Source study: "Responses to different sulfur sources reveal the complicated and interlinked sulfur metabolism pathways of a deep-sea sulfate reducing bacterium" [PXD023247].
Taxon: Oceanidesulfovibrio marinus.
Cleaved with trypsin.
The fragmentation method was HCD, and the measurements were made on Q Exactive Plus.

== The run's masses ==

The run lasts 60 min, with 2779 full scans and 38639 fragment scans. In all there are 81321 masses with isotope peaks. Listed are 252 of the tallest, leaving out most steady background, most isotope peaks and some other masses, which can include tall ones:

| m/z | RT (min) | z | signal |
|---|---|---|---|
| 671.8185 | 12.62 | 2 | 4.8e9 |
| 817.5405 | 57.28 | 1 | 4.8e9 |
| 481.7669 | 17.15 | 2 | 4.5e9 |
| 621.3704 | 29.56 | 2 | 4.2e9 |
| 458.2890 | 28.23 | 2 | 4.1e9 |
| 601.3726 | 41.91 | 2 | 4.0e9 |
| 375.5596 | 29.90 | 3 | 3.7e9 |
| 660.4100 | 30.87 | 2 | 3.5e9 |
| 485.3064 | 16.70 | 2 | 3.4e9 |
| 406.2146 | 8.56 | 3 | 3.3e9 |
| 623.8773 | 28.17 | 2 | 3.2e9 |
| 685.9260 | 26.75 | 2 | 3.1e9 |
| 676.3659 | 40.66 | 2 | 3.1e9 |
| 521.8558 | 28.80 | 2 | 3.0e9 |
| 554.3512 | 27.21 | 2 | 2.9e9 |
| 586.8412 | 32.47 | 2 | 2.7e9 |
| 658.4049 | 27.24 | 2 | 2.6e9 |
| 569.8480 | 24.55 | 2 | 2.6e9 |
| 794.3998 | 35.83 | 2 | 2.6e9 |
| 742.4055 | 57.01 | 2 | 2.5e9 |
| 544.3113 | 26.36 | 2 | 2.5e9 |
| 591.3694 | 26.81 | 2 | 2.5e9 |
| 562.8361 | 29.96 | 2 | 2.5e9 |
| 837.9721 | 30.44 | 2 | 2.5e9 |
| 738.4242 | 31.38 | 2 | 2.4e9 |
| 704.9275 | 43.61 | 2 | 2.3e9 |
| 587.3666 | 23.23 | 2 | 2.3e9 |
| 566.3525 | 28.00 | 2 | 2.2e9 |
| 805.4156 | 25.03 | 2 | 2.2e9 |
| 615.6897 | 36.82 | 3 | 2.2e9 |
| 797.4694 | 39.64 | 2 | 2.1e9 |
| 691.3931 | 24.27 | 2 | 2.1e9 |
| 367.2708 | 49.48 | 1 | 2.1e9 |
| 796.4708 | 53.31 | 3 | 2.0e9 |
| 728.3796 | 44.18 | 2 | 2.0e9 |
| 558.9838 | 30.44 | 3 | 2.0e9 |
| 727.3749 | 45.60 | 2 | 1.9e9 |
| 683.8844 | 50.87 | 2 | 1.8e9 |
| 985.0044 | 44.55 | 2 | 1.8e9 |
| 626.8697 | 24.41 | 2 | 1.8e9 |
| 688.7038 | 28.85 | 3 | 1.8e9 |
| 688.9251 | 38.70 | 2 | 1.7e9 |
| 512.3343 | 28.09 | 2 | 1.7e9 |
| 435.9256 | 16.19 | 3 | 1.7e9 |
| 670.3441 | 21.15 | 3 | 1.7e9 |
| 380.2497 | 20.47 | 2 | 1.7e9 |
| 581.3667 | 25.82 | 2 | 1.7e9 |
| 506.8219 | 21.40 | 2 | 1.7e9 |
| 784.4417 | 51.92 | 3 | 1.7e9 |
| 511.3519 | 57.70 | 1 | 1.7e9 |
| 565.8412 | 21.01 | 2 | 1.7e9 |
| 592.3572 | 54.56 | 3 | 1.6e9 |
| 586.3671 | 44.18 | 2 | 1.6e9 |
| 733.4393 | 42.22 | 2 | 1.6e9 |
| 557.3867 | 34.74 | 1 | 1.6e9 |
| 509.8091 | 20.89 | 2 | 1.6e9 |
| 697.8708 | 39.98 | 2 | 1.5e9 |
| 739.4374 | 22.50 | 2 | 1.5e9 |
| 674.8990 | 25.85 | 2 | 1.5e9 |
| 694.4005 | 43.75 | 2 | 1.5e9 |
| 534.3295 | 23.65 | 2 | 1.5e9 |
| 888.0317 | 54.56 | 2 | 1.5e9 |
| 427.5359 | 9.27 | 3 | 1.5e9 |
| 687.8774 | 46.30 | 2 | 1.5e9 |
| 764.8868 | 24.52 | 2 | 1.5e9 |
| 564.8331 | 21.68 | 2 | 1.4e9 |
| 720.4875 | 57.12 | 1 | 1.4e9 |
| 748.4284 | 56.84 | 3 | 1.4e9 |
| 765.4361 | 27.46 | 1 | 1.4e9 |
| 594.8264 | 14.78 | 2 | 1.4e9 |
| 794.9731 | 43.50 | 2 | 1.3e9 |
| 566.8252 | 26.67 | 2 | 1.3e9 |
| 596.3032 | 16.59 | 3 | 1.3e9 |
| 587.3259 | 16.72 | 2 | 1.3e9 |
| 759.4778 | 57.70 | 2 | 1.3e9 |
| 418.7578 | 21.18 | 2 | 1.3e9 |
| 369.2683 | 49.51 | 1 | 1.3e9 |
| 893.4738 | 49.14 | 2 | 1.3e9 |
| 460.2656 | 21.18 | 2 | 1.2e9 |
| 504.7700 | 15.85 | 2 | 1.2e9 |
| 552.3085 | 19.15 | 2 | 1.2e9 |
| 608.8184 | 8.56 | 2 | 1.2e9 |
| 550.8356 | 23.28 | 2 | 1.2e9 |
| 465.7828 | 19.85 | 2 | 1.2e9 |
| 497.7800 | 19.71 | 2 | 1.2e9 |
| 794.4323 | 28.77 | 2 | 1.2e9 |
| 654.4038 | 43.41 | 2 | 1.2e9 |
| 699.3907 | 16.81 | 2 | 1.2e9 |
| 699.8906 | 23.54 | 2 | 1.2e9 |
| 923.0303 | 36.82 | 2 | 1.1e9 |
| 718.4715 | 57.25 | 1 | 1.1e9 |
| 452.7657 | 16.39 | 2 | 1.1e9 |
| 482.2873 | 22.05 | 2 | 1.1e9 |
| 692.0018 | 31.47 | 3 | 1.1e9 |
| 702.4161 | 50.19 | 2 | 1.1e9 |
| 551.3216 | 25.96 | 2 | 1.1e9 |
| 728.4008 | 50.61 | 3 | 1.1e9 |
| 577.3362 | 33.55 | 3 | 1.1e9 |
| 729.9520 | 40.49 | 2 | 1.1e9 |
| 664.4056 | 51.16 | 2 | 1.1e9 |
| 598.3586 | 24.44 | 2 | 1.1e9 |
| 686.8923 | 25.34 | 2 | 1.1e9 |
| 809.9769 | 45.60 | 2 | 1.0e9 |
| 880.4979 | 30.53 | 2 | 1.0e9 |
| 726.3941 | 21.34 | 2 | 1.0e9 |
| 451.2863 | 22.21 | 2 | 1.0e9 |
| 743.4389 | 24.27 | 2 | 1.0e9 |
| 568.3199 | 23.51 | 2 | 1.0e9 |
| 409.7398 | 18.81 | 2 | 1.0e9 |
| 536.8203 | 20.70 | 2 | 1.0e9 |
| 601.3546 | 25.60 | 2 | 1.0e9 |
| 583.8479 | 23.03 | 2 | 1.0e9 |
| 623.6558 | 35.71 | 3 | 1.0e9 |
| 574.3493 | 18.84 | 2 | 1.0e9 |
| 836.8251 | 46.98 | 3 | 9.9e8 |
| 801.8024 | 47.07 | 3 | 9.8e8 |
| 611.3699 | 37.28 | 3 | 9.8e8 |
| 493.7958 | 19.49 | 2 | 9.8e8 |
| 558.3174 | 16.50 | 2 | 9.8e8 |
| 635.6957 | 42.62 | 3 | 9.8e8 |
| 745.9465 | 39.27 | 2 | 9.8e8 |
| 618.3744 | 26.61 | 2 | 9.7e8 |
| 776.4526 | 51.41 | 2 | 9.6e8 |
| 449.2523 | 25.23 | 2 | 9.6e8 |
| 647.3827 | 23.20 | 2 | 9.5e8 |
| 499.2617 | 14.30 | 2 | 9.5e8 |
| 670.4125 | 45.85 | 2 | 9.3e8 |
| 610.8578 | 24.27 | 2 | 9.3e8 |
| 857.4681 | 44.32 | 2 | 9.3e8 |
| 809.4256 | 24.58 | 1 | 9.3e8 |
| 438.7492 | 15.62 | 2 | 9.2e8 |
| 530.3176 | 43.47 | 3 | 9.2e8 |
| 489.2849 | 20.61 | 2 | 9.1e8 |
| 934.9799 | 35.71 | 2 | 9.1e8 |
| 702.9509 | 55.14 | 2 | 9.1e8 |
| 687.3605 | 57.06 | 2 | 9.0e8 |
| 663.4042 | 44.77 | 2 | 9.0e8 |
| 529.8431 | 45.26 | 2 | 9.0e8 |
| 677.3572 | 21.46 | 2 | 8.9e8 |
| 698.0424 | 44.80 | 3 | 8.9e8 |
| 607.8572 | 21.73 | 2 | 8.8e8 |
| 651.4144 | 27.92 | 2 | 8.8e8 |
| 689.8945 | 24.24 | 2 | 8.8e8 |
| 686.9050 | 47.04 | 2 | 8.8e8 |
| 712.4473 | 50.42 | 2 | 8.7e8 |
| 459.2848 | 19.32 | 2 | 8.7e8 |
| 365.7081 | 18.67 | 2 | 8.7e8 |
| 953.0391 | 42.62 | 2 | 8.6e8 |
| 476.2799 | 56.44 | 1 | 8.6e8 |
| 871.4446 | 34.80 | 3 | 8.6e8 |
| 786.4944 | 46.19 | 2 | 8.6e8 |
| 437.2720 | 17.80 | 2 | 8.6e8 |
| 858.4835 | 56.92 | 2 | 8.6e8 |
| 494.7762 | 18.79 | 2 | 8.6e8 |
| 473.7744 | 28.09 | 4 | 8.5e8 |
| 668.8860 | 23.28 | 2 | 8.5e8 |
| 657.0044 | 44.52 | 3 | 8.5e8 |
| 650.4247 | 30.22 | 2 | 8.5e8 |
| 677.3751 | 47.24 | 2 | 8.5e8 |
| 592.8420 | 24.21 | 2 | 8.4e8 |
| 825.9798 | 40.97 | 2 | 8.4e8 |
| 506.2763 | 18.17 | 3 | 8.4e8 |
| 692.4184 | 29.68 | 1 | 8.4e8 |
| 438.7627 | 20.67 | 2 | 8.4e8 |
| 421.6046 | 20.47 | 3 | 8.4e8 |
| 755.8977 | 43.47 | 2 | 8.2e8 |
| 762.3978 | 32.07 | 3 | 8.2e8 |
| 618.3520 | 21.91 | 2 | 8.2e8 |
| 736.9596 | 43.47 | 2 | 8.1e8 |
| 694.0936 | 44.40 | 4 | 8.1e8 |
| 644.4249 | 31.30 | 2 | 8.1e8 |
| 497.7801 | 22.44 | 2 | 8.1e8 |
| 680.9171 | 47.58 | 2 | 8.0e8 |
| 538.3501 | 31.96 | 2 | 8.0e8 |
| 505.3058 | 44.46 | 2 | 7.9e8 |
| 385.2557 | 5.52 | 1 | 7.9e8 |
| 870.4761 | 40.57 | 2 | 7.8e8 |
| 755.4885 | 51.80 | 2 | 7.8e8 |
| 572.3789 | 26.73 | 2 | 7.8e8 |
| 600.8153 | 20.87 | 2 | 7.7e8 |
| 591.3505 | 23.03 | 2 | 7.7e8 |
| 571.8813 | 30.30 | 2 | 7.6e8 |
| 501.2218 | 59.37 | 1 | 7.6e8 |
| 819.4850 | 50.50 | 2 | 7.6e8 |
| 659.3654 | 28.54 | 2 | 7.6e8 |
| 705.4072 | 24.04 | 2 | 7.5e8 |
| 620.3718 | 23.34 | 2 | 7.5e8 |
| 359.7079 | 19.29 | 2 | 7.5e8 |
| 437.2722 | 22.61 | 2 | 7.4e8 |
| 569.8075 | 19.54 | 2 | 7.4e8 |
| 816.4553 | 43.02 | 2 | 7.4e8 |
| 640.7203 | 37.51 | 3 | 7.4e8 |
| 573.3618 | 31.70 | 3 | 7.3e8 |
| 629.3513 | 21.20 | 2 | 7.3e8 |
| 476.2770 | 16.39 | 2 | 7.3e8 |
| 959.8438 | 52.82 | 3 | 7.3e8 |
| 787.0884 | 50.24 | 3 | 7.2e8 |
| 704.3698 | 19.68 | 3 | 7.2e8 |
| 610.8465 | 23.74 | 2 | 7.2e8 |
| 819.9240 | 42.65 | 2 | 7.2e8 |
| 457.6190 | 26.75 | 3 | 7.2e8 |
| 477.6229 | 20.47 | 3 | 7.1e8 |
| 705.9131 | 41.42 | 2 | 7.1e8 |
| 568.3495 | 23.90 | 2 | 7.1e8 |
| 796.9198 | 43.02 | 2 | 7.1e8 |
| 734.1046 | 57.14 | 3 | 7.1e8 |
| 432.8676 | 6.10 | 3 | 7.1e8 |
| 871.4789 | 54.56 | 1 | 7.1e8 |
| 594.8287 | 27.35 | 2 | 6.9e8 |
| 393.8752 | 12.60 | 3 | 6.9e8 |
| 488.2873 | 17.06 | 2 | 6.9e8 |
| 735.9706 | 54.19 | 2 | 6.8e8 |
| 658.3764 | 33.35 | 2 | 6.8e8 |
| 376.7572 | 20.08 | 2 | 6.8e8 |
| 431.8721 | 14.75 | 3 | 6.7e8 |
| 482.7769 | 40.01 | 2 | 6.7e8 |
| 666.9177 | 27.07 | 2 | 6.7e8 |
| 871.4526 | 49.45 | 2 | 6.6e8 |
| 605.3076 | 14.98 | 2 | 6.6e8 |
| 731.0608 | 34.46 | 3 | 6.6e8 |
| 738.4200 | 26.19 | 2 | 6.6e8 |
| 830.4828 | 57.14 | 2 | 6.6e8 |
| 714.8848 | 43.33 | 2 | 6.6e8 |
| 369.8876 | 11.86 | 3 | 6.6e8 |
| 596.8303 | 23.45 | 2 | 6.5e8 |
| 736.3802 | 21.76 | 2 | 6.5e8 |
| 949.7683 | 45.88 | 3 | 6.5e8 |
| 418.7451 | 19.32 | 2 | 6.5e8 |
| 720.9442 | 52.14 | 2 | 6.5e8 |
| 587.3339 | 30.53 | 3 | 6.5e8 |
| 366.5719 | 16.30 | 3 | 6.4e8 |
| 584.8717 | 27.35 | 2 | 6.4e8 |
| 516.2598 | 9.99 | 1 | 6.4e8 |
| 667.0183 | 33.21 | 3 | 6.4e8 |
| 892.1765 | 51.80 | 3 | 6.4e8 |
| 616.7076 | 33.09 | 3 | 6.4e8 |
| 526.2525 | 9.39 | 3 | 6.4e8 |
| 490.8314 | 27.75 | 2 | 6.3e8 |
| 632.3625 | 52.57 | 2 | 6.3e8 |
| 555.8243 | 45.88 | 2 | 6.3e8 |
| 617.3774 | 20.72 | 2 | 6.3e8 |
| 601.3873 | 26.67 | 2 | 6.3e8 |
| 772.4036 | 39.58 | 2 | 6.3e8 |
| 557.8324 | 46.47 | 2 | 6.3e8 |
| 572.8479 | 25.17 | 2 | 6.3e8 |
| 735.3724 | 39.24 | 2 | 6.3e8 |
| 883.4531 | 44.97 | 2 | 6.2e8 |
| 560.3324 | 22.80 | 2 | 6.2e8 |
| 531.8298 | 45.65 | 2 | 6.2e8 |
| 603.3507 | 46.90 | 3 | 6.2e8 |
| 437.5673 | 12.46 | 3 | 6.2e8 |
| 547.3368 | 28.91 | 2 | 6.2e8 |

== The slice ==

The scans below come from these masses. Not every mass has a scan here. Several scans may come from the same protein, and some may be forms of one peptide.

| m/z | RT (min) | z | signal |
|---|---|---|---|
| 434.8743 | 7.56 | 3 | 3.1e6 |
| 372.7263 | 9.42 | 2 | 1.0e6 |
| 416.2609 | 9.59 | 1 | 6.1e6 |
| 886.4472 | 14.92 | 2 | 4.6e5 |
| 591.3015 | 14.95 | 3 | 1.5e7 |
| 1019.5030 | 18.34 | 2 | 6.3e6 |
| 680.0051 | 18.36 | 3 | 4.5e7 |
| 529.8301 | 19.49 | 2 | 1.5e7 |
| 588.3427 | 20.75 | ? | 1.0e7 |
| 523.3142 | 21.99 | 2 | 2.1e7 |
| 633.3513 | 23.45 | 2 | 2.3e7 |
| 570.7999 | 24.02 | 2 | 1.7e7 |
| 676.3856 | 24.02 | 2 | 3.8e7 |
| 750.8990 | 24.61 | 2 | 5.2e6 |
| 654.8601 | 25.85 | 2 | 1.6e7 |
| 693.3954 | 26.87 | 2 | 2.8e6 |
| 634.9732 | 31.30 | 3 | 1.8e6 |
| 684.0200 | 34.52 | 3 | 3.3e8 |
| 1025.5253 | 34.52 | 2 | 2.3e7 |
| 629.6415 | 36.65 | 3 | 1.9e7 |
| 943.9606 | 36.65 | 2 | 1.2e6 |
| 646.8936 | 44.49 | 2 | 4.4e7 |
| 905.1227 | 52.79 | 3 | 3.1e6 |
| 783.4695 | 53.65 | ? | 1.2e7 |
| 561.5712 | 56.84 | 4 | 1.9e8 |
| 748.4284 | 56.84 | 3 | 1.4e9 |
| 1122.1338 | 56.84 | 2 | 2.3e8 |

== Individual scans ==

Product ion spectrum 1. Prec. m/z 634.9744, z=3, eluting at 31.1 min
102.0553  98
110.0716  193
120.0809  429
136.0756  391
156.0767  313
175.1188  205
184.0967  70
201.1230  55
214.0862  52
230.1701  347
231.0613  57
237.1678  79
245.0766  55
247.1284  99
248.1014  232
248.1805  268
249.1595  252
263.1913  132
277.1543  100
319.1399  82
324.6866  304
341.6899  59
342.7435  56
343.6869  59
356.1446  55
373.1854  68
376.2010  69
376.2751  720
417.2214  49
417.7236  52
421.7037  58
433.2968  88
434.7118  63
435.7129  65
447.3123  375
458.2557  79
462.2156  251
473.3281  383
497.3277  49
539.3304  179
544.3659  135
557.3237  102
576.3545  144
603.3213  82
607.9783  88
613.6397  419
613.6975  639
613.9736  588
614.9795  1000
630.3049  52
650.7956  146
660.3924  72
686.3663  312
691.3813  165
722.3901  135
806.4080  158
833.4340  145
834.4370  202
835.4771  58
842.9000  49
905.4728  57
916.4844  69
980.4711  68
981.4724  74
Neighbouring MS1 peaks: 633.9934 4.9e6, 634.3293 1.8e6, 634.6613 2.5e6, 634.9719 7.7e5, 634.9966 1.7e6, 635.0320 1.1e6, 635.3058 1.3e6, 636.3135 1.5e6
What each peak is:
ion	m/z
y1 +R	175.12
b3++ +(+229.16)-RFD	324.69
b5++ +C(+57.02)D	462.22
b8++ +TFE	650.80
y5-CH4SO	539.33
y8-CH4SO	916.48
p-CH4SO+++	613.64
immonium E	102.06
immonium F	120.08
intact tag	230.17
p-CH4SO+++ iso1	613.97
Top hit: (+229.16)-RFDC(+57.02)DTFEPAM(+15.99)LR (prob. 90%)
Source protein: Histidinol dehydrogenase (hisD, A0ABX6NEK1)

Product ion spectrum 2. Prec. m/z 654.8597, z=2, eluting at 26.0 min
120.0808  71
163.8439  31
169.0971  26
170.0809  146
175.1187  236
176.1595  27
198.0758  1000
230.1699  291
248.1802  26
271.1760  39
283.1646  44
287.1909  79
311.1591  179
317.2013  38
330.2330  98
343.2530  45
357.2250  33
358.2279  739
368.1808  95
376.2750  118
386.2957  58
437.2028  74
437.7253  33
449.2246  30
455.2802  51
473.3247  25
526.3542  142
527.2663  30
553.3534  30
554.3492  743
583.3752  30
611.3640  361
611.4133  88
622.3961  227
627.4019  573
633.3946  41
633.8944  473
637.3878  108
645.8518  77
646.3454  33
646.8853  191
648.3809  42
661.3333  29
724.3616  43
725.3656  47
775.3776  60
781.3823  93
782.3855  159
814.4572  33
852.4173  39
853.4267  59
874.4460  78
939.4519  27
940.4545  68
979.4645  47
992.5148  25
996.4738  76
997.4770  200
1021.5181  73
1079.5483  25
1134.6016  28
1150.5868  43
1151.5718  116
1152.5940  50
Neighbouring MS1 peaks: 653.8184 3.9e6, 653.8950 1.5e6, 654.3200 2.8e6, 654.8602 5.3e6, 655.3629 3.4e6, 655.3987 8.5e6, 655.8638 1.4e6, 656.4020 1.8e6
What each peak is:
ion	m/z
y1 +R	175.12
y5	648.38
y8 +QSE	992.51
b1 +(+229.16)-S	317.20
b4 +QSE	661.33
b5 +N	775.38
b6 +V	874.45
b7 +F	1021.52
b8 +L	1134.60
y2-NH3	271.18
p-H2O++	645.85
p-NH3++	646.35
immonium F	120.08
intact tag	230.17
Top hit: (+229.16)-SQSENVFLR (prob. 90%)
Source protein: Uncharacterized protein (E8L03_14860, A0ABX6NHU8)

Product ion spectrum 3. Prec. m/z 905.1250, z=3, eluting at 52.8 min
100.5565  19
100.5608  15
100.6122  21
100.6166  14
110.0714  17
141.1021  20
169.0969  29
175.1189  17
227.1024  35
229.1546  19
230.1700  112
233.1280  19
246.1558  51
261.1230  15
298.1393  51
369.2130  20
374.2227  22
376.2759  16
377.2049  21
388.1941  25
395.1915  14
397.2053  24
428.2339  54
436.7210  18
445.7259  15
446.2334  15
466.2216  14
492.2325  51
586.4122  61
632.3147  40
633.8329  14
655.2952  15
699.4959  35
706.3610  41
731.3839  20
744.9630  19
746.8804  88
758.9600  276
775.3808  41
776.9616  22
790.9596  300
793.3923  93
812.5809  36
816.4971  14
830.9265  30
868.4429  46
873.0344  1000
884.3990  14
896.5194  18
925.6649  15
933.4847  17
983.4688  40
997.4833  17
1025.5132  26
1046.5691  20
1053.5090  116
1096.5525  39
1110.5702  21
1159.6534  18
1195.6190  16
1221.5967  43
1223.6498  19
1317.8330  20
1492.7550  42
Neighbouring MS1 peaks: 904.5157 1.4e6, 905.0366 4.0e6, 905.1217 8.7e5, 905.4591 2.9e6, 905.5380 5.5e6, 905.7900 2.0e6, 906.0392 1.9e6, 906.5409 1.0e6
What each peak is:
ion	m/z
y1 +R	175.12
y2 +A	246.16
y4 +AE	446.23
y5 +W	632.31
y6 +V	731.38
y7 +H	868.44
y8 +D	983.47
y9 +L	1096.55
y10 +V	1195.62
y11++ +A	633.83
y13 +PE	1492.76
y13++	746.88
y15++ +PA	830.93
b4	706.36
b5 +S	793.39
b7 +PY	1053.51
b9 +PA	1221.60
b5-H2O	775.38
a7	1025.51
int. APE	298.14
int. PAPE	395.19
int. PEAV	397.21
immonium H	110.07
intact tag	230.17
Top hit: (+229.16)-FAEESPYPAPEAVLDHVWAEAR (prob. 99%)
Source protein: Thiamine pyrophosphate-dependent dehydrogenase E1 component subunit alpha (E8L03_18790, A0ABX6NJI5)

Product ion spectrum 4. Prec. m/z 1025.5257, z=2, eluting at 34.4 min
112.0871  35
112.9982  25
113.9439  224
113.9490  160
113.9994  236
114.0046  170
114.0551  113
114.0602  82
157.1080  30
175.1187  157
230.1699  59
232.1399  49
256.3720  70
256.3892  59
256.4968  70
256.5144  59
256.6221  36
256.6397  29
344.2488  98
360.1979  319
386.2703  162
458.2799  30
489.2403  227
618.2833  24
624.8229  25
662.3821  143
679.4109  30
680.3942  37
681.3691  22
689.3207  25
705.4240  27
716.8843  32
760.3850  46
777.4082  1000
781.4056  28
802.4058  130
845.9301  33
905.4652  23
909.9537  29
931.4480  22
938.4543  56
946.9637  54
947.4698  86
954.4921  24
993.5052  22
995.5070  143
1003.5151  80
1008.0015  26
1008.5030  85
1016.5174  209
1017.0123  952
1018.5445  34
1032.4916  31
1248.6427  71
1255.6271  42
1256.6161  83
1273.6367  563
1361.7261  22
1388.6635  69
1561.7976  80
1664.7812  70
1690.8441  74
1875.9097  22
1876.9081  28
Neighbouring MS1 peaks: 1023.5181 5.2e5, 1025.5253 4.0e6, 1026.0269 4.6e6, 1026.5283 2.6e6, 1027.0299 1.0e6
What each peak is:
ion	m/z
y1 +R	175.12
y2 +G	232.14
y3 +Q	360.20
y4 +E	489.24
y5 +E	618.28
y6 +A	689.32
y7 +L	802.41
y8 +E	931.45
y9 +T	1032.49
y11 +QI	1273.64
y12 +D	1388.66
y14 +FE	1664.78
b1 +(+229.16)-R	386.27
b3 +FE	662.38
b4 +D	777.41
b5 +Q	905.47
b6 +I	1018.54
b8 +TE	1248.64
b8++	624.82
b9 +L	1361.73
b9++	681.37
b10++ +A	716.88
b11 +E	1561.80
b11++	781.41
b12 +E	1690.84
b12++	845.93
b13++ +Q	909.95
b14 +G	1875.91
y1-H2O	157.11
y11-H2O	1255.63
y11-NH3	1256.62
b4-NH3	760.39
p-H2O++	1016.52
p-NH3++	1017.01
immonium R-NH3	112.09
intact tag	230.17
b14 iso1	1876.91
Top hit: (+229.16)-RFEDQITELAEEQGR (prob. 99%)
Source protein: Thiamine pyrophosphate-dependent dehydrogenase E1 component subunit alpha (E8L03_18790, A0ABX6NJI5)

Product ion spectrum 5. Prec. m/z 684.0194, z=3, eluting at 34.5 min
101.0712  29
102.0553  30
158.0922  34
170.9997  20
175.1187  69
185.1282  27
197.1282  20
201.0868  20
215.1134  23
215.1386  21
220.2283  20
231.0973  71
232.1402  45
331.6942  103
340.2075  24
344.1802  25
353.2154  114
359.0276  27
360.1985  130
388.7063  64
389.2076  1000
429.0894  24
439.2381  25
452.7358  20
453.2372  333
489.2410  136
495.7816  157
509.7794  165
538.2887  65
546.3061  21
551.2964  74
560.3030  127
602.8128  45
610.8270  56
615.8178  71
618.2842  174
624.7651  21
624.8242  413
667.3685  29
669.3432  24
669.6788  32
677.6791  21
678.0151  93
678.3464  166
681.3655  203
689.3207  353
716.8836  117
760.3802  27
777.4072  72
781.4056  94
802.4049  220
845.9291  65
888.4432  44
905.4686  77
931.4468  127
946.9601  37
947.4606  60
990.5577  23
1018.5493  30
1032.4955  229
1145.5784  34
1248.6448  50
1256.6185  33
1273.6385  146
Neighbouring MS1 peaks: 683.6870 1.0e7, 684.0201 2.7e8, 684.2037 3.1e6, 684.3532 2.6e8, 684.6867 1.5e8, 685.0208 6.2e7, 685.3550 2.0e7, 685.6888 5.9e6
Same neutral mass as scan 4, at another charge and at about the same time. Recurring here: that scan's y3, y4, y5, y6, y7, y8, y9 and y11.
What each peak is:
ion	m/z
y1 +R	175.12
y2 +G	232.14
y3 +Q	360.20
y4 +E	489.24
y5 +E	618.28
y6 +A	689.32
y7 +L	802.40
y8 +E	931.45
y9 +T	1032.50
y10 +I	1145.58
y11 +Q	1273.64
b3++ +(+229.16)-RFE	331.69
b4 +D	777.41
b4++	389.21
b5 +Q	905.47
b5++	453.24
b6 +I	1018.55
b6++	509.78
b7++ +T	560.30
b8 +E	1248.64
b8++	624.82
b9++ +L	681.37
b10++ +A	716.88
b11++ +E	781.41
b12++ +E	845.93
y1-NH3	158.09
y2-NH3	215.11
y11-NH3	1256.62
b4-NH3	760.38
b5-NH3	888.44
b7-H2O++	551.30
b8-H2O++	615.82
a6	990.56
p-H2O+++	678.02
p-NH3+++	678.35
int. LA	185.13
int. IT-H2O	197.13
int. AE	201.09
int. IT	215.14
int. TE	231.10
int. ITE	344.18
immonium Q	101.07
immonium E	102.06
Top hit: (+229.16)-RFEDQITELAEEQGR (prob. 99%)
Source protein: Thiamine pyrophosphate-dependent dehydrogenase E1 component subunit alpha (E8L03_18790, A0ABX6NJI5)

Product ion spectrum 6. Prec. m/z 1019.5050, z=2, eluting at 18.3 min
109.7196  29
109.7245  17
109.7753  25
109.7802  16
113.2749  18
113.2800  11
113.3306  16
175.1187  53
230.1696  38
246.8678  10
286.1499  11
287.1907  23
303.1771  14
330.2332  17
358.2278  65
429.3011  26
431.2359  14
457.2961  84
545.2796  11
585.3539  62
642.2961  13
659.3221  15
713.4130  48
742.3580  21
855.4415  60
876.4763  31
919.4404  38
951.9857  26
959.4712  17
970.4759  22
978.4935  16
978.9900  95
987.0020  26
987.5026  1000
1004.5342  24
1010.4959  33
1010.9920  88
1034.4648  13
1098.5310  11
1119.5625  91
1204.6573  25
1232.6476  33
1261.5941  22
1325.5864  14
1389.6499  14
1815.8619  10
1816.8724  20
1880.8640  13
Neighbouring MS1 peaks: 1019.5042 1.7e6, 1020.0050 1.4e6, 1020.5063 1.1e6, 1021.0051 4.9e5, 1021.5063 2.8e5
What each peak is:
ion	m/z
y1 +R	175.12
y2 +Q	303.18
y3 +Q	431.24
y4 +N	545.28
y5 +N	659.32
y7 +IM(+15.99)	919.44
y8 +D	1034.46
y10 +YQ	1325.59
b1 +(+229.16)-G	287.19
b2 +A	358.23
b3 +V	457.30
b4 +Q	585.35
b5 +Q	713.41
b6 +Y	876.48
b7 +Q	1004.53
b8 +D	1119.56
b9 +I	1232.65
y2-NH3	286.15
y5-NH3	642.30
y6-CH4SO	742.36
y7-CH4SO	855.44
y9-CH4SO	1098.53
y10-CH4SO	1261.59
y11-CH4SO	1389.65
b7-NH3	987.50
a2	330.23
a3	429.30
a9	1204.66
p-H2O++	1010.50
p-NH3++	1010.99
intact tag	230.17
Top hit: (+229.16)-GAVQQYQDIM(+15.99)NNQQR (prob. 99%)
Source protein: OmpH family outer membrane protein (E8L03_09855, A0ABX6NF63)

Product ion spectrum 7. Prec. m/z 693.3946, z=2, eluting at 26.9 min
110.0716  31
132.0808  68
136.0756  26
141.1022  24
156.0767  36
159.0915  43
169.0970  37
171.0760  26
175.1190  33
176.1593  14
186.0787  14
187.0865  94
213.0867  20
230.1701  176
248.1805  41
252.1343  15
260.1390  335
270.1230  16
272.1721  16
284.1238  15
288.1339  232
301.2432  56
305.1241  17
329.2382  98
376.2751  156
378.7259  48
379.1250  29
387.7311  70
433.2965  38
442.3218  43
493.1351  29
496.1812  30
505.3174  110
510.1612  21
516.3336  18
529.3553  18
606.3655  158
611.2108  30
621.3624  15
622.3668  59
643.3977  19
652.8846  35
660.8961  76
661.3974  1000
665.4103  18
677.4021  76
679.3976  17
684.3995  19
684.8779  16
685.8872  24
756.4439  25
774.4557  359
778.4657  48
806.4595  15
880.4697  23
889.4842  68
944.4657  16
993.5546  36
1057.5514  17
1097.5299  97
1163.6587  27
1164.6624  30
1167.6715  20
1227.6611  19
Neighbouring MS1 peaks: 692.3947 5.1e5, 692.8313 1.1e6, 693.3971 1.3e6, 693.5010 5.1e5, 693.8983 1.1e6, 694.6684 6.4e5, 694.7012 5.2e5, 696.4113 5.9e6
What each peak is:
ion	m/z
y1 +K(+229.16)	376.28
y2 +G	433.30
y6	944.47
y7 +L	1057.55
b1 +(+229.16)-V	329.24
b2 +L	442.32
b3 +S	529.36
b4 +N	643.40
b5 +Y	806.46
y3-CH4SO	516.33
y4-CH4SO	679.40
y6-CH4SO	880.47
y7-CH4SO	993.55
a1	301.24
a5	778.47
p-CH4SO++	661.40
p-NH3++	684.88
immonium Y	136.08
intact tag	230.17
Top hit: (+229.16)-VLSNYM(+15.99)GK(+229.16) (prob. 90%)
Source protein: Lysophospholipid acyltransferase family protein (E8L03_09035, A0ABX6NH81)

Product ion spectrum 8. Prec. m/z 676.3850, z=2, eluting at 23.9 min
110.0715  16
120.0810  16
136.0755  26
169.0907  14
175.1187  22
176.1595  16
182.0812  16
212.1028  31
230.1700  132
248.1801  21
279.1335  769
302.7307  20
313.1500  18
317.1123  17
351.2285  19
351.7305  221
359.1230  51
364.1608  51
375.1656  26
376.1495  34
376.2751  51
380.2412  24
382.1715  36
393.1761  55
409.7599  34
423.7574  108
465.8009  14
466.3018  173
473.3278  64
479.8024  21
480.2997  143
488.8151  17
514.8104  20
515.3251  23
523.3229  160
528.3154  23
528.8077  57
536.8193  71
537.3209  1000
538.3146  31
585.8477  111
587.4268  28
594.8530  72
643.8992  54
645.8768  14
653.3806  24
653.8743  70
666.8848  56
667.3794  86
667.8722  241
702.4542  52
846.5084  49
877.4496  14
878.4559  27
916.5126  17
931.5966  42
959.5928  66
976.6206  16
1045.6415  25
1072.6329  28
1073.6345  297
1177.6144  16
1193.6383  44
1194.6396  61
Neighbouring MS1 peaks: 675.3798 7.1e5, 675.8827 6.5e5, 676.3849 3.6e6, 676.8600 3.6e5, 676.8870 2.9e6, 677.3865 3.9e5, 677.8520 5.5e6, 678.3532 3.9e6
What each peak is:
ion	m/z
y1 +Y	182.08
y2 +P	279.13
y3 +N	393.18
b1 +(+229.16)-K(+229.16)	587.43
b2 +D	702.45
b4 +GS	846.51
b4++	423.76
b5 +L	959.59
b5++	480.30
b6 +N	1073.63
b6++	537.32
b7++ +P	585.85
y3-H2O	375.17
y3-NH3	376.15
b6-H2O++	528.32
b6-NH3++	528.81
a5	931.60
a6	1045.64
p-H2O++	667.38
p-NH3++	667.87
int. NP	212.10
immonium Y	136.08
intact tag	230.17
Top hit: (+229.16)-K(+229.16)DGSLNPY (prob. 99%)
Source protein: Histidinol dehydrogenase (hisD, A0ABX6NEK1)

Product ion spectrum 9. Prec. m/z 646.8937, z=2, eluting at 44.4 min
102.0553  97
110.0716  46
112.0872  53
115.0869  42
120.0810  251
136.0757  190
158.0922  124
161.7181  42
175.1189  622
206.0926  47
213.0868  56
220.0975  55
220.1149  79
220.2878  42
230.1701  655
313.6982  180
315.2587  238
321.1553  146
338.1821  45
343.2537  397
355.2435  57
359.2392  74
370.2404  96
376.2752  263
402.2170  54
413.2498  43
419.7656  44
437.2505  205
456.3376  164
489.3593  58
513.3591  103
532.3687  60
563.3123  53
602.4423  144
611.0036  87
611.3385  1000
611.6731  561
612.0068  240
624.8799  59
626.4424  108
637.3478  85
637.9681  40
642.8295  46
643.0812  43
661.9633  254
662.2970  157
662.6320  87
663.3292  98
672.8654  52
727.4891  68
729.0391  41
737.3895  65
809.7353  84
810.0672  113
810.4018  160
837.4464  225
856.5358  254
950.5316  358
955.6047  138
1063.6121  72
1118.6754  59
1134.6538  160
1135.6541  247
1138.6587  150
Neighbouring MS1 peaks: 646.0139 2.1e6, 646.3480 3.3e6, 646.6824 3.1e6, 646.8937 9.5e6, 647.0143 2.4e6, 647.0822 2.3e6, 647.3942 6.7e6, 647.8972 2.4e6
What each peak is:
ion	m/z
y1 +R	175.12
y2 +Y	338.18
y3 +V	437.25
y7	837.45
y8 +L	950.53
b1 +(+229.16)-I	343.25
b2 +L	456.34
b3 +G	513.36
b4 +I	626.44
b5 +T	727.49
b6 +E	856.54
b7 +V	955.60
b8 +Y	1118.68
y1-NH3	158.09
y2-NH3	321.16
a1	315.26
immonium E	102.06
immonium R-NH3	112.09
immonium Y	136.08
intact tag	230.17
Top hit: (+229.16)-ILGITEVYR (prob. 99%)
Source protein: Histidinol dehydrogenase (hisD, A0ABX6NEK1)

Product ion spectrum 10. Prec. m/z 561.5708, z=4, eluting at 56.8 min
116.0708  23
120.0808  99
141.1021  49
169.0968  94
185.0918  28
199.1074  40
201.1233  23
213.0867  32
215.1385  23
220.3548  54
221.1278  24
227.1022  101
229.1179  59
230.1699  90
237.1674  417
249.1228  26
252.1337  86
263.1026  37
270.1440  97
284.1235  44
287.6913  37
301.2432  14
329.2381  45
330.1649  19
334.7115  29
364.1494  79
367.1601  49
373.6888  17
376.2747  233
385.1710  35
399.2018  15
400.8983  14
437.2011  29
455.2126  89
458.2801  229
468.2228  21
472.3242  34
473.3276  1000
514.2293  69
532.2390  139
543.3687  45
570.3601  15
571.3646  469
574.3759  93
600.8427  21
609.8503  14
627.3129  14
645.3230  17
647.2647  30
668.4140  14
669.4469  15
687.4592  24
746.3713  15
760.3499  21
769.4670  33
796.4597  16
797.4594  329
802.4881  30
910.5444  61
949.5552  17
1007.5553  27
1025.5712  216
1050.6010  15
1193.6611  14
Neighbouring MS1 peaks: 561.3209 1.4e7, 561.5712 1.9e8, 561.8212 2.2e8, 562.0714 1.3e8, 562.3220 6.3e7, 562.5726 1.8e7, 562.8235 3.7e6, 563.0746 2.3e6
What each peak is:
ion	m/z
y1 +K(+229.16)	376.27
y2 +P	473.33
y2++	237.17
y3 +T	574.38
y3++	287.69
y4 +L	687.46
y5 +D	802.49
y6 +F	949.56
y7 +T	1050.60
y9++ +PA	609.85
b1 +(+229.16)-V	329.24
b2 +E	458.28
b3 +L	571.36
b4 +P	668.41
b5 +E	797.46
b6 +I	910.54
b7 +D	1025.57
b9 +PA	1193.66
y4-H2O	669.45
y9-H2O++	600.84
b7-H2O	1007.56
a1	301.24
a3	543.37
a5	769.47
int. PA-CO	141.10
int. PA	169.10
int. DP-CO	185.09
int. TP	199.11
int. ID-CO	201.12
int. DP	213.09
int. LT	215.14
int. TF-CO	221.13
int. PE	227.10
int. ID	229.12
int. TF	249.12
int. PAT-H2O	252.13
int. FD	263.10
int. PAT	270.14
int. DPA	284.12
int. DLT	330.16
int. TFD	364.15
int. DPAT	385.17
int. PEID	455.21
int. PATFD	532.24
int. PATFDL	645.32
immonium F	120.08
intact tag	230.17
Top hit: (+229.16)-VELPEIDPATFDLTPK(+229.16) (prob. 99%)
Source protein: OmpH family outer membrane protein (E8L03_09855, A0ABX6NF63)

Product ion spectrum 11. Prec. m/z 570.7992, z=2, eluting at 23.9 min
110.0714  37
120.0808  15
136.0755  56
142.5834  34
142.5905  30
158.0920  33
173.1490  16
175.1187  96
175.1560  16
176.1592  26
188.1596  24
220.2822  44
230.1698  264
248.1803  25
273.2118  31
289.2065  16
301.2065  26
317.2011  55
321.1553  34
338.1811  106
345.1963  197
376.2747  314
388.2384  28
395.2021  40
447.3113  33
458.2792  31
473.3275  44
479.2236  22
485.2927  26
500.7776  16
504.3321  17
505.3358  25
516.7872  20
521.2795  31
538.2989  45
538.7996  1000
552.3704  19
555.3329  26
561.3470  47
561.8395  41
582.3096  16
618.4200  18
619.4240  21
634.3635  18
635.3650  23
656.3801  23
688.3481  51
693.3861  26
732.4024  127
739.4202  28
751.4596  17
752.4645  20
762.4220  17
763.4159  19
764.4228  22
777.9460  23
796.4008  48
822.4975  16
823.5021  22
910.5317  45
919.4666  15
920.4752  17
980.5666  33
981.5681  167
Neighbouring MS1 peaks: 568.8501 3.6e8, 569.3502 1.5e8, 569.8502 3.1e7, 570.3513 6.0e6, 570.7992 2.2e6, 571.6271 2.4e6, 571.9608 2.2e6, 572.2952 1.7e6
What each peak is:
ion	m/z
y1 +R	175.12
y2 +Y	338.18
y6	796.40
b1 +(+229.16)-D	345.20
b3 +PL	555.33
b4 +T	656.38
y1-NH3	158.09
y2-NH3	321.16
y6-CH4SO	732.40
b5-CH4SO	739.42
a1	317.20
p-CH4SO++	538.80
immonium Y	136.08
intact tag	230.17
Top hit: (+229.16)-DPLTM(+15.99)YR (prob. 99%)
Source protein: Thiamine pyrophosphate-dependent dehydrogenase E1 component subunit alpha (E8L03_18790, A0ABX6NJI5)

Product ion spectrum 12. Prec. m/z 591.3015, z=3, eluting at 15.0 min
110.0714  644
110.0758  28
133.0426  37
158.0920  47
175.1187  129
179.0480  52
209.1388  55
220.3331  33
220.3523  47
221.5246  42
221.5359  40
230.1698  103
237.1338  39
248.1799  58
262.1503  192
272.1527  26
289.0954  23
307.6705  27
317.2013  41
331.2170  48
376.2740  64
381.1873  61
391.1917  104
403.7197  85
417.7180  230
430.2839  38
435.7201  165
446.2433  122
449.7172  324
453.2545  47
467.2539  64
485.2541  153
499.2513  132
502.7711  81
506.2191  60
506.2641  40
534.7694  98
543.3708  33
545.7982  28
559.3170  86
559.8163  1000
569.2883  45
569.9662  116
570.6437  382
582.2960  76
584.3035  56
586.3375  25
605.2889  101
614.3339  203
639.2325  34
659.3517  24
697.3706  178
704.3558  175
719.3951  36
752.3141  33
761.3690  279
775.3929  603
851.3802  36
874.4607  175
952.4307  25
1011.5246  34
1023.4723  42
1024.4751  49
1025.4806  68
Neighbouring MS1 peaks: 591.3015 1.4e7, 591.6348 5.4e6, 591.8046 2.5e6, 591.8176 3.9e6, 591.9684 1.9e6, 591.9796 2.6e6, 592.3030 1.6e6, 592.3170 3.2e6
What each peak is:
ion	m/z
y1 +R	175.12
y2 +S	262.15
y3 +E	391.19
y4 +D	506.22
y5 +V	605.29
y6 +V	704.36
y7 +A	775.39
y8 +V	874.46
y9 +H	1011.52
y9++	506.26
b1 +(+229.16)-S	317.20
b2 +E	446.24
b4 +PA	614.33
b5 +M(+15.99)	761.37
b6++ +H	449.72
b7++ +V	499.25
b8++ +A	534.77
b9++ +V	584.30
y1-NH3	158.09
b5-CH4SO	697.37
a4	586.34
p-CH4SO+++	569.97
int. HV-CO	209.14
int. HV	237.13
immonium H	110.07
intact tag	230.17
Top hit: (+229.16)-SEPAM(+15.99)HVAVVDESR (prob. 99%)
Source protein: OmpH family outer membrane protein (E8L03_09855, A0ABX6NF63)

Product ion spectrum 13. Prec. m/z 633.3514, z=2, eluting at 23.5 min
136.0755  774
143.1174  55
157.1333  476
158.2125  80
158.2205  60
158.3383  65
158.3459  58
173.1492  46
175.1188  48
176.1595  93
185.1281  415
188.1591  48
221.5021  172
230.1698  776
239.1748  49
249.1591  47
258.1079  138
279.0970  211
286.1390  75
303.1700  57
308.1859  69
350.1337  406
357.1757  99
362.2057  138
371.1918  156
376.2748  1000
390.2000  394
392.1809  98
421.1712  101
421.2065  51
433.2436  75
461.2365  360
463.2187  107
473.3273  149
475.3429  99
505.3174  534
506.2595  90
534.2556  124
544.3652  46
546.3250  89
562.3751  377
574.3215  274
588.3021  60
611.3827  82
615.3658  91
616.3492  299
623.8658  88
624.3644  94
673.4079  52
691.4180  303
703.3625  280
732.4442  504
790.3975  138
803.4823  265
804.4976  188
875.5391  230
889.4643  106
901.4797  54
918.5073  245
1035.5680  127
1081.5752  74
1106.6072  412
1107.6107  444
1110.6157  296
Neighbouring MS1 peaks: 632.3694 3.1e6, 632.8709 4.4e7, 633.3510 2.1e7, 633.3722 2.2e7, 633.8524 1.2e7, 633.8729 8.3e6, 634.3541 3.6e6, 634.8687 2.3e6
What each peak is:
ion	m/z
y1 +K(+229.16)	376.27
y2 +E	505.32
y4 +VQ	732.44
y5 +A	803.48
y6 +D	918.51
y7 +Y	1081.58
b2 +AL	185.13
b4 +YD	463.22
b5 +A	534.26
y3-H2O	615.37
y3-NH3	616.35
y6-NH3	901.48
a2	157.13
a5	506.26
int. DAV	286.14
int. YDA	350.13
int. VQE	357.18
int. LYD	392.18
immonium Y	136.08
intact tag	230.17
Top hit: ALYDAVQEK(+229.16) (prob. 99%)
Source protein: OmpH family outer membrane protein (E8L03_09855, A0ABX6NF63)

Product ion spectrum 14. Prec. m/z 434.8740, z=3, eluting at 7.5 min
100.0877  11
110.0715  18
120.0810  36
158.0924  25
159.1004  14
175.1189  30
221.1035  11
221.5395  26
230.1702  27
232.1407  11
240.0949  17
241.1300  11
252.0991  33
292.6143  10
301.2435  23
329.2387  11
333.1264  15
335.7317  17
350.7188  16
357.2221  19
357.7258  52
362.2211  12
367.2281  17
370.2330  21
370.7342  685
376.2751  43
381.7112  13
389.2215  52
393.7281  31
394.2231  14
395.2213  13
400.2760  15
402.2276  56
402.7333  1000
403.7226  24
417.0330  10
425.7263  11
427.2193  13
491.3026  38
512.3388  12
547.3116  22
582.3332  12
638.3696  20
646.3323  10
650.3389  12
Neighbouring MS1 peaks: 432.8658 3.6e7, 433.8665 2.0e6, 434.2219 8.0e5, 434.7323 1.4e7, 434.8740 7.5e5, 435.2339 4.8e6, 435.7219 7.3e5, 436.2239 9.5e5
What each peak is:
ion	m/z
y1 +K(+229.16)	376.28
y2 +D	491.30
y3 +F	638.37
b4++	240.09
b6++ +GE	333.13
b2-CH4SO	221.10
immonium H	110.07
immonium F	120.08
intact tag	230.17
Top hit: M(+15.99)HGHGEFDK(+229.16) (prob. 40%)
Source protein: Thiamine pyrophosphate-dependent dehydrogenase E1 component subunit alpha (E8L03_18790, A0ABX6NJI5), if the peptide is right

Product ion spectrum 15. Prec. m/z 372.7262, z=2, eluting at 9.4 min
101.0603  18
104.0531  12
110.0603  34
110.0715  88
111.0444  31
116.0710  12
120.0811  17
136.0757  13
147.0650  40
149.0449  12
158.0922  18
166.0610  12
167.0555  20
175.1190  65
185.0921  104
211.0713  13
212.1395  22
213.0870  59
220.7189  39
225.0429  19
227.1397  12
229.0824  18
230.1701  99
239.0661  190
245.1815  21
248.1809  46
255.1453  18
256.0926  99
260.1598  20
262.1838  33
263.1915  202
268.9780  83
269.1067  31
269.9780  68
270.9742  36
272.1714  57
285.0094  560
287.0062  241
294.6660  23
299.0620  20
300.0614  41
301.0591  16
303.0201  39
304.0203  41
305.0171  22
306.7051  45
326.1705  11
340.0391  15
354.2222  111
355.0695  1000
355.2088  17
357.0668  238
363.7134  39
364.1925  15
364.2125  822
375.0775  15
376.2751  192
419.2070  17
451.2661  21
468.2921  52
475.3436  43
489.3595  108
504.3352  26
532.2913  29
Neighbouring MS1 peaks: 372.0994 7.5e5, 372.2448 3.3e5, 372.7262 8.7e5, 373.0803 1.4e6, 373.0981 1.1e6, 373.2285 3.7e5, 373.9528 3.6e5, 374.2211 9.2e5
What each peak is: no ion series assigned
Top hit: no peptide assigned

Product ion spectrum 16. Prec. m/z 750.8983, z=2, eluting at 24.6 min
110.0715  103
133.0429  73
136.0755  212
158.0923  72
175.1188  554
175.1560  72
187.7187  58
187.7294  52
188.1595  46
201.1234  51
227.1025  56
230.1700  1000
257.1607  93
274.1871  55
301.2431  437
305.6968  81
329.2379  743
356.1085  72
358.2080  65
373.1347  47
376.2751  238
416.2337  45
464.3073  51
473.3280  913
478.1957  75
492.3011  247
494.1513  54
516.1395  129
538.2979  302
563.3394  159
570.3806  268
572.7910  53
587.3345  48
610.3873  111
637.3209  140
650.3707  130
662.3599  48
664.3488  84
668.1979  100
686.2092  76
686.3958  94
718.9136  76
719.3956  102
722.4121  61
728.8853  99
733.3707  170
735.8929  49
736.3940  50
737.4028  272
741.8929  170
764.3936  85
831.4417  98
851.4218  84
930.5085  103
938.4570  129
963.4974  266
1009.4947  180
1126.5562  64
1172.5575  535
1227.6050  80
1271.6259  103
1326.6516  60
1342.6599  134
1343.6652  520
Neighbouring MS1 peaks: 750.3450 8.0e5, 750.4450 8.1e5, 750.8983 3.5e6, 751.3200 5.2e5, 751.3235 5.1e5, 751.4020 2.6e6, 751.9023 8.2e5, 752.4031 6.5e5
What each peak is:
ion	m/z
y1 +R	175.12
y2 +V	274.19
y4 +YT	538.30
y6 +PE	764.39
y7 +S	851.42
y8 +S	938.46
y9 +A	1009.49
y10 +Y	1172.56
b1 +(+229.16)-V	329.24
b2 +Y	492.30
b3 +A	563.34
b4 +S	650.37
b5 +S	737.40
b7 +PE	963.50
b8 +Y	1126.56
b9 +T	1227.61
y1-NH3	158.09
y2-NH3	257.16
y3-NH3	358.21
b5-H2O	719.40
a1	301.24
a2	464.31
p-H2O++	741.89
int. TV	201.12
int. PE	227.10
immonium Y	136.08
intact tag	230.17
Top hit: (+229.16)-VYASSPEYTVR (prob. 99%)
Source protein: Carboxypeptidase regulatory-like domain-containing protein (E8L03_20010, A0ABX6NK73)

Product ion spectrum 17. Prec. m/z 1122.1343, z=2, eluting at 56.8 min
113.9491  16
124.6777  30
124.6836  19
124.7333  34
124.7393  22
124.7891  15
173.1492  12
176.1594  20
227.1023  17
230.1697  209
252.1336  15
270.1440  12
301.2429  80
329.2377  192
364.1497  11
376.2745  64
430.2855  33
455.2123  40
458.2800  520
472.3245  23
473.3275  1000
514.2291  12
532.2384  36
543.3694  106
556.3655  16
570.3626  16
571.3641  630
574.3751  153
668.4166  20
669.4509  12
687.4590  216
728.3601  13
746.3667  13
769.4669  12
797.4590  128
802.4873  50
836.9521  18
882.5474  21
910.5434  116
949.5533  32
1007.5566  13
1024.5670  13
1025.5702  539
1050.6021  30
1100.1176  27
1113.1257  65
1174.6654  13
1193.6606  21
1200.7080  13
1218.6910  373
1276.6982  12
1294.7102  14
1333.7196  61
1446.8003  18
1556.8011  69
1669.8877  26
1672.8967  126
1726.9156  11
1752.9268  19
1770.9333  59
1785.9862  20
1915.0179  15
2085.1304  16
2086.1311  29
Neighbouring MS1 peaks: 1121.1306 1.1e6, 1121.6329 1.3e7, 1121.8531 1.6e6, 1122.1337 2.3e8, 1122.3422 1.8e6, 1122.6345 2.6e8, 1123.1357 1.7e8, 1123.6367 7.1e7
The same neutral mass as scan 10, in a different charge state and at about the same time. Recurring here: that scan's b9, y1, y2, y3, y4, y5, y6 and y7.
What each peak is:
ion	m/z
y1 +K(+229.16)	376.27
y2 +P	473.33
y3 +T	574.38
y4 +L	687.46
y5 +D	802.49
y6 +F	949.55
y7 +T	1050.60
y9 +PA	1218.69
y10 +D	1333.72
y11 +I	1446.80
y13 +PE	1672.90
y13++	836.95
y14 +L	1785.99
y15 +E	1915.02
b1 +(+229.16)-V	329.24
b2 +E	458.28
b3 +L	571.36
b4 +P	668.42
b5 +E	797.46
b6 +I	910.54
b7 +D	1025.57
b9 +PA	1193.66
b10 +T	1294.71
b12 +FD	1556.80
b13 +L	1669.89
b14 +T	1770.93
y3-H2O	556.37
y4-H2O	669.45
b7-H2O	1007.56
b10-H2O	1276.70
b14-H2O	1752.93
a1	301.24
a2	430.29
a3	543.37
a5	769.47
a6	882.55
p-H2O++	1113.13
int. PE	227.10
int. PAT-H2O	252.13
int. PAT	270.14
int. TFD	364.15
int. PEID	455.21
int. PATFD	532.24
intact tag	230.17
Top hit: (+229.16)-VELPEIDPATFDLTPK(+229.16) (prob. 99%)
Source protein: OmpH family outer membrane protein (E8L03_09855, A0ABX6NF63)

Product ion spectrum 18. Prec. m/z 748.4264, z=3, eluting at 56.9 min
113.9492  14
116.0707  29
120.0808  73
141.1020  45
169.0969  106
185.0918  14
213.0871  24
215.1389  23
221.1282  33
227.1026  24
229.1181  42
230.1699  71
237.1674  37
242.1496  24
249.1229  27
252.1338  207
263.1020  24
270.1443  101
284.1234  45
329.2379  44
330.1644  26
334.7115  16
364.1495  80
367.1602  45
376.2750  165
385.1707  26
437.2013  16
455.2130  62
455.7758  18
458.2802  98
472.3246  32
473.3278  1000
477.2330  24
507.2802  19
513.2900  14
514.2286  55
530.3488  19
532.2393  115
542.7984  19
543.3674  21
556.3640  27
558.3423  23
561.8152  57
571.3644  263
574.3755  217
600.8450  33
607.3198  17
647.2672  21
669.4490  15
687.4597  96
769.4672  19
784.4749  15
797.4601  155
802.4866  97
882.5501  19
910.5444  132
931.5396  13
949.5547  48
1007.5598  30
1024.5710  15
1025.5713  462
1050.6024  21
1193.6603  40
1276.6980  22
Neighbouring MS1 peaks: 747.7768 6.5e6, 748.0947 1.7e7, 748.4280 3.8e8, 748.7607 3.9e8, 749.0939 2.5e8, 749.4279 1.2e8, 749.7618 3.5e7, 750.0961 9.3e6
Same neutral mass as scan 10, in a different charge state and at about the same time. The peaks in common include that scan's y1, y2, y2++, y3, y4, y5, y6 and y7.
What each peak is:
ion	m/z
y1 +K(+229.16)	376.28
y2 +P	473.33
y2++	237.17
y3 +T	574.38
y4 +L	687.46
y5 +D	802.49
y6 +F	949.55
y7 +T	1050.60
b1 +(+229.16)-V	329.24
b2 +E	458.28
b3 +L	571.36
b5 +PE	797.46
b6 +I	910.54
b7 +D	1025.57
b9 +PA	1193.66
y3-H2O	556.36
y4-H2O	669.45
y5-H2O	784.47
y6-H2O	931.54
y9-H2O++	600.85
b7-H2O	1007.56
b10-H2O	1276.70
a3	543.37
a5	769.47
a6	882.55
int. PA-CO	141.10
int. PA	169.10
int. DP-CO	185.09
int. DP	213.09
int. LT	215.14
int. TF-CO	221.13
int. PE	227.10
int. ID	229.12
int. TF	249.12
int. PAT-H2O	252.13
int. FD	263.10
int. PAT	270.14
int. DPA	284.12
int. DLT	330.16
int. TFD	364.15
int. DPAT	385.17
int. PEID	455.21
int. TFDL	477.23
int. PATFD	532.24
immonium F	120.08
intact tag	230.17
Top hit: (+229.16)-VELPEIDPATFDLTPK(+229.16) (prob. 99%)
Source protein: OmpH family outer membrane protein (E8L03_09855, A0ABX6NF63)

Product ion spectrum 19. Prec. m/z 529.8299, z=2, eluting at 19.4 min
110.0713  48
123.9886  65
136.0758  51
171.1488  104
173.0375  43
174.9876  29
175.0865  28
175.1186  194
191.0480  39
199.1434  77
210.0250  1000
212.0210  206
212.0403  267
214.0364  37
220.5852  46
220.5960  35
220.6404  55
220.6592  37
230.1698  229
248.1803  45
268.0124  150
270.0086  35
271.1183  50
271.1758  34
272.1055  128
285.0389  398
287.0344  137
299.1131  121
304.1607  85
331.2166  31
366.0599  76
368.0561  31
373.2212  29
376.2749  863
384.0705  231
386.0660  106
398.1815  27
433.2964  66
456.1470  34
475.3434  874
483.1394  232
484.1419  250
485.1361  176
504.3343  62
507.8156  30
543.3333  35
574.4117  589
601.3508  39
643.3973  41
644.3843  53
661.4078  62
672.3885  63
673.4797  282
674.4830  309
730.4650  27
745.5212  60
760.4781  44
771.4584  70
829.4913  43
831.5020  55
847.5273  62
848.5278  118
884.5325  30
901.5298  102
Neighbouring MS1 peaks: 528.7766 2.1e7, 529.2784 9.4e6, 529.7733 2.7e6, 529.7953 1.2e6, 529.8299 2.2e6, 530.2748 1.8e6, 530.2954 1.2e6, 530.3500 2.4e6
What each peak is:
ion	m/z
y1 +R	175.12
b1 +(+229.16)-T	331.22
b4 +AAQ	601.35
b5 +A	672.39
b6 +V	771.46
b7 +L	884.53
y2-NH3	271.18
intact tag	230.17
Top hit: (+229.16)-TAAQAVLR (prob. 90%)
Source protein: Carboxypeptidase regulatory-like domain-containing protein (E8L03_20010, A0ABX6NK73)

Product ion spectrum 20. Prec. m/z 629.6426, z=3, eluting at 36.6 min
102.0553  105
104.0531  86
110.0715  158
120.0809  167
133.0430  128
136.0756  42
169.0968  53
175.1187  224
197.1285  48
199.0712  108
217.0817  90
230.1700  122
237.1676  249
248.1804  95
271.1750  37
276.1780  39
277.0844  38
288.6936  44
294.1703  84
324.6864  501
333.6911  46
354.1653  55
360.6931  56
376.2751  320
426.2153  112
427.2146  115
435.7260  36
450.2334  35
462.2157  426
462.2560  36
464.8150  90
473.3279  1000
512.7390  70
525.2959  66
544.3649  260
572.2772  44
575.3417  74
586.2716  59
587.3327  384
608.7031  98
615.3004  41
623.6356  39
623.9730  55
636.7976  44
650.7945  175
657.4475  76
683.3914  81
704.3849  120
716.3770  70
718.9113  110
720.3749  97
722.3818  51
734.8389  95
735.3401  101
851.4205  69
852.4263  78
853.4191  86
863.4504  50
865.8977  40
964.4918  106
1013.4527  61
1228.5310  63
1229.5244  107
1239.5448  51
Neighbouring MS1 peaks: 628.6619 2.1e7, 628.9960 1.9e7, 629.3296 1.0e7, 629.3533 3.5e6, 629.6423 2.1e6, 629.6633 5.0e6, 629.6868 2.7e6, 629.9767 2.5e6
Relative to scan 1, this peptide measures about 16.00 Da lighter. Recurring here: scan 1's b3++, b5++, b8++ and y1.
What each peak is:
ion	m/z
y1 +R	175.12
y5	587.33
y5++	294.17
y6 +E	716.38
y7 +F	863.45
y8 +T	964.49
y10 +C(+57.02)D	1239.54
b3++ +(+229.16)-RFD	324.69
b5++ +C(+57.02)D	462.22
b6++ +T	512.74
b7++ +F	586.27
b8++ +E	650.79
b10++ +PA	734.84
y2-NH3	271.18
p-H2O+++	623.64
immonium E	102.06
immonium M	104.05
immonium F	120.08
immonium C(cam)	133.04
intact tag	230.17
p-H2O+++ iso1	623.97
b10++ iso1	735.34
Top hit: (+229.16)-RFDC(+57.02)DTFEPAMLR (prob. 99%)
Source protein: Histidinol dehydrogenase (hisD, A0ABX6NEK1)
Probable co-eluting peptide: (+229.16)-TMLEM(+15.99)C(+57.02)SEIAPK(+229.16) [z=3] - y1 376.28, b2 462.26, y2 473.33, y3 544.36, b3 575.34, y4 657.45, b4 704.38, b5 851.42

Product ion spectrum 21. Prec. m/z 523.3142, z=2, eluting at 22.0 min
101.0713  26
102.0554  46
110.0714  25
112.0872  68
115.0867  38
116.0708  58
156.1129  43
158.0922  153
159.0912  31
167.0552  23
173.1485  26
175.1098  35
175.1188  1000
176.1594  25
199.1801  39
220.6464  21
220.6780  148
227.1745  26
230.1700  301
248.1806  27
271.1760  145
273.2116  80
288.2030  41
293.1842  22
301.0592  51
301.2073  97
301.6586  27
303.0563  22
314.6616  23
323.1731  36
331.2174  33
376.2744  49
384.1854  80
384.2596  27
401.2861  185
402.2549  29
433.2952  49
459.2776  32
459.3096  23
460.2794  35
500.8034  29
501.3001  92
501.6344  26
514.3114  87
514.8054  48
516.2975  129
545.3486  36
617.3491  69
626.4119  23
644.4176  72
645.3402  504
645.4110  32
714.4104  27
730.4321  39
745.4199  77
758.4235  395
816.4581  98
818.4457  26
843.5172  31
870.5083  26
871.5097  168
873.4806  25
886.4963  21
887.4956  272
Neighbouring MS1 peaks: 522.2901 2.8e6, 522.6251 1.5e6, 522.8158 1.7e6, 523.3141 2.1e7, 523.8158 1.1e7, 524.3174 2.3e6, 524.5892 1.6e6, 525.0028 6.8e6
What each peak is:
ion	m/z
y1 +R	175.12
y2 +L	288.20
y3 +L	401.29
y6 +TNE	745.42
b1 +(+229.16)-A	301.21
b2 +T	402.25
b3 +N	516.30
b4 +E	645.34
b5 +L	758.42
b6 +L	871.51
y1-NH3	158.09
y2-NH3	271.18
y3-NH3	384.26
a1	273.21
a4	617.35
a5	730.43
a6	843.52
p-H2O++	514.31
p-NH3++	514.81
int. LL-CO	199.18
int. LL	227.17
immonium E	102.06
immonium R-NH3	112.09
intact tag	230.17
Top hit: (+229.16)-ATNELLR (prob. 98%)
Source protein: TetR/AcrR family transcriptional regulator (E8L03_01065, A0ABX6NAH6)

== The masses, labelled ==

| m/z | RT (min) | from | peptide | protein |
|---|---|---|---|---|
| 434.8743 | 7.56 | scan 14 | M(+15.99)HGHGEFDK(+229.16) (only a guess) | Thiamine pyrophosphate-dependent dehydrogenase E1 component subunit alpha (A0ABX6NJI5), if the peptide is right |
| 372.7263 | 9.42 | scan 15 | unlabelled | - |
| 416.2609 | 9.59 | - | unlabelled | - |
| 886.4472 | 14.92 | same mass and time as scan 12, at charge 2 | (+229.16)-SEPAM(+15.99)HVAVVDESR | OmpH family outer membrane protein (A0ABX6NF63) |
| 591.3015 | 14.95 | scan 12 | (+229.16)-SEPAM(+15.99)HVAVVDESR | OmpH family outer membrane protein (A0ABX6NF63) |
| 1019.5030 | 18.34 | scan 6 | (+229.16)-GAVQQYQDIM(+15.99)NNQQR | OmpH family outer membrane protein (A0ABX6NF63) |
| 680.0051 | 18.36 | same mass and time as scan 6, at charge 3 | (+229.16)-GAVQQYQDIM(+15.99)NNQQR | OmpH family outer membrane protein (A0ABX6NF63) |
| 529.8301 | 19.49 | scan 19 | (+229.16)-TAAQAVLR | Carboxypeptidase regulatory-like domain-containing protein (A0ABX6NK73) |
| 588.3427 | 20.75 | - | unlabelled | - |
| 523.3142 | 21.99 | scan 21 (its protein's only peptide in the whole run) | (+229.16)-ATNELLR | TetR/AcrR family transcriptional regulator (A0ABX6NAH6) (rests on one peptide) |
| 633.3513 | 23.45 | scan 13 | ALYDAVQEK(+229.16) | OmpH family outer membrane protein (A0ABX6NF63) |
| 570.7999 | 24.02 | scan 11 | (+229.16)-DPLTM(+15.99)YR | Thiamine pyrophosphate-dependent dehydrogenase E1 component subunit alpha (A0ABX6NJI5) |
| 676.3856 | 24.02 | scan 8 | (+229.16)-K(+229.16)DGSLNPY | hisD |
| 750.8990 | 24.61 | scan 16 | (+229.16)-VYASSPEYTVR | Carboxypeptidase regulatory-like domain-containing protein (A0ABX6NK73) |
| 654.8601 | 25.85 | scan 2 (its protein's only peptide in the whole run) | (+229.16)-SQSENVFLR | Uncharacterized protein (A0ABX6NHU8) (rests on one peptide) |
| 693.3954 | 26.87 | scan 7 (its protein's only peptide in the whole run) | (+229.16)-VLSNYM(+15.99)GK(+229.16) | Lysophospholipid acyltransferase family protein (A0ABX6NH81) (rests on one peptide) |
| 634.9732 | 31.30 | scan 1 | (+229.16)-RFDC(+57.02)DTFEPAM(+15.99)LR | hisD |
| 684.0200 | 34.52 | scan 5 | (+229.16)-RFEDQITELAEEQGR | Thiamine pyrophosphate-dependent dehydrogenase E1 component subunit alpha (A0ABX6NJI5) |
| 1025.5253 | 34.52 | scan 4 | (+229.16)-RFEDQITELAEEQGR | Thiamine pyrophosphate-dependent dehydrogenase E1 component subunit alpha (A0ABX6NJI5) |
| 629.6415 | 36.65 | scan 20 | (+229.16)-RFDC(+57.02)DTFEPAMLR | hisD |
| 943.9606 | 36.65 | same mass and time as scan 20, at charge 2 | (+229.16)-RFDC(+57.02)DTFEPAMLR | hisD |
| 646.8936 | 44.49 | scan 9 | (+229.16)-ILGITEVYR | hisD |
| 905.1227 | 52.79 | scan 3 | (+229.16)-FAEESPYPAPEAVLDHVWAEAR | Thiamine pyrophosphate-dependent dehydrogenase E1 component subunit alpha (A0ABX6NJI5) |
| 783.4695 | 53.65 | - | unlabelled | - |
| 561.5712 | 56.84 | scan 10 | (+229.16)-VELPEIDPATFDLTPK(+229.16) | OmpH family outer membrane protein (A0ABX6NF63) |
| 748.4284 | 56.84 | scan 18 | (+229.16)-VELPEIDPATFDLTPK(+229.16) | OmpH family outer membrane protein (A0ABX6NF63) |
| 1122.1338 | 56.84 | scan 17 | (+229.16)-VELPEIDPATFDLTPK(+229.16) | OmpH family outer membrane protein (A0ABX6NF63) |

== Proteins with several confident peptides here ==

- Scans 1, 8, 9 and 20: 3 peptides of Histidinol dehydrogenase (hisD, A0ABX6NEK1). These scans cover residues 56-68, 172-179 and 186-194 of its 439 residues.
- Scans 3, 4, 5 and 11: 3 peptides of Thiamine pyrophosphate-dependent dehydrogenase E1 component subunit alpha (E8L03_18790, A0ABX6NJI5). These scans cover residues 22-36, 266-272 and 303-324 of its 327 residues. Scan 14 may belong here too.
- Scans 6, 10, 12, 13, 17 and 18: 4 peptides of OmpH family outer membrane protein (E8L03_09855, A0ABX6NF63). These scans cover residues 89-102, 148-171 and 216-231 of its 282 residues.
- Scans 16 and 19: 2 peptides of Carboxypeptidase regulatory-like domain-containing protein (E8L03_20010, A0ABX6NK73). These scans cover residues 38-48 and 57-64 of its 252 residues.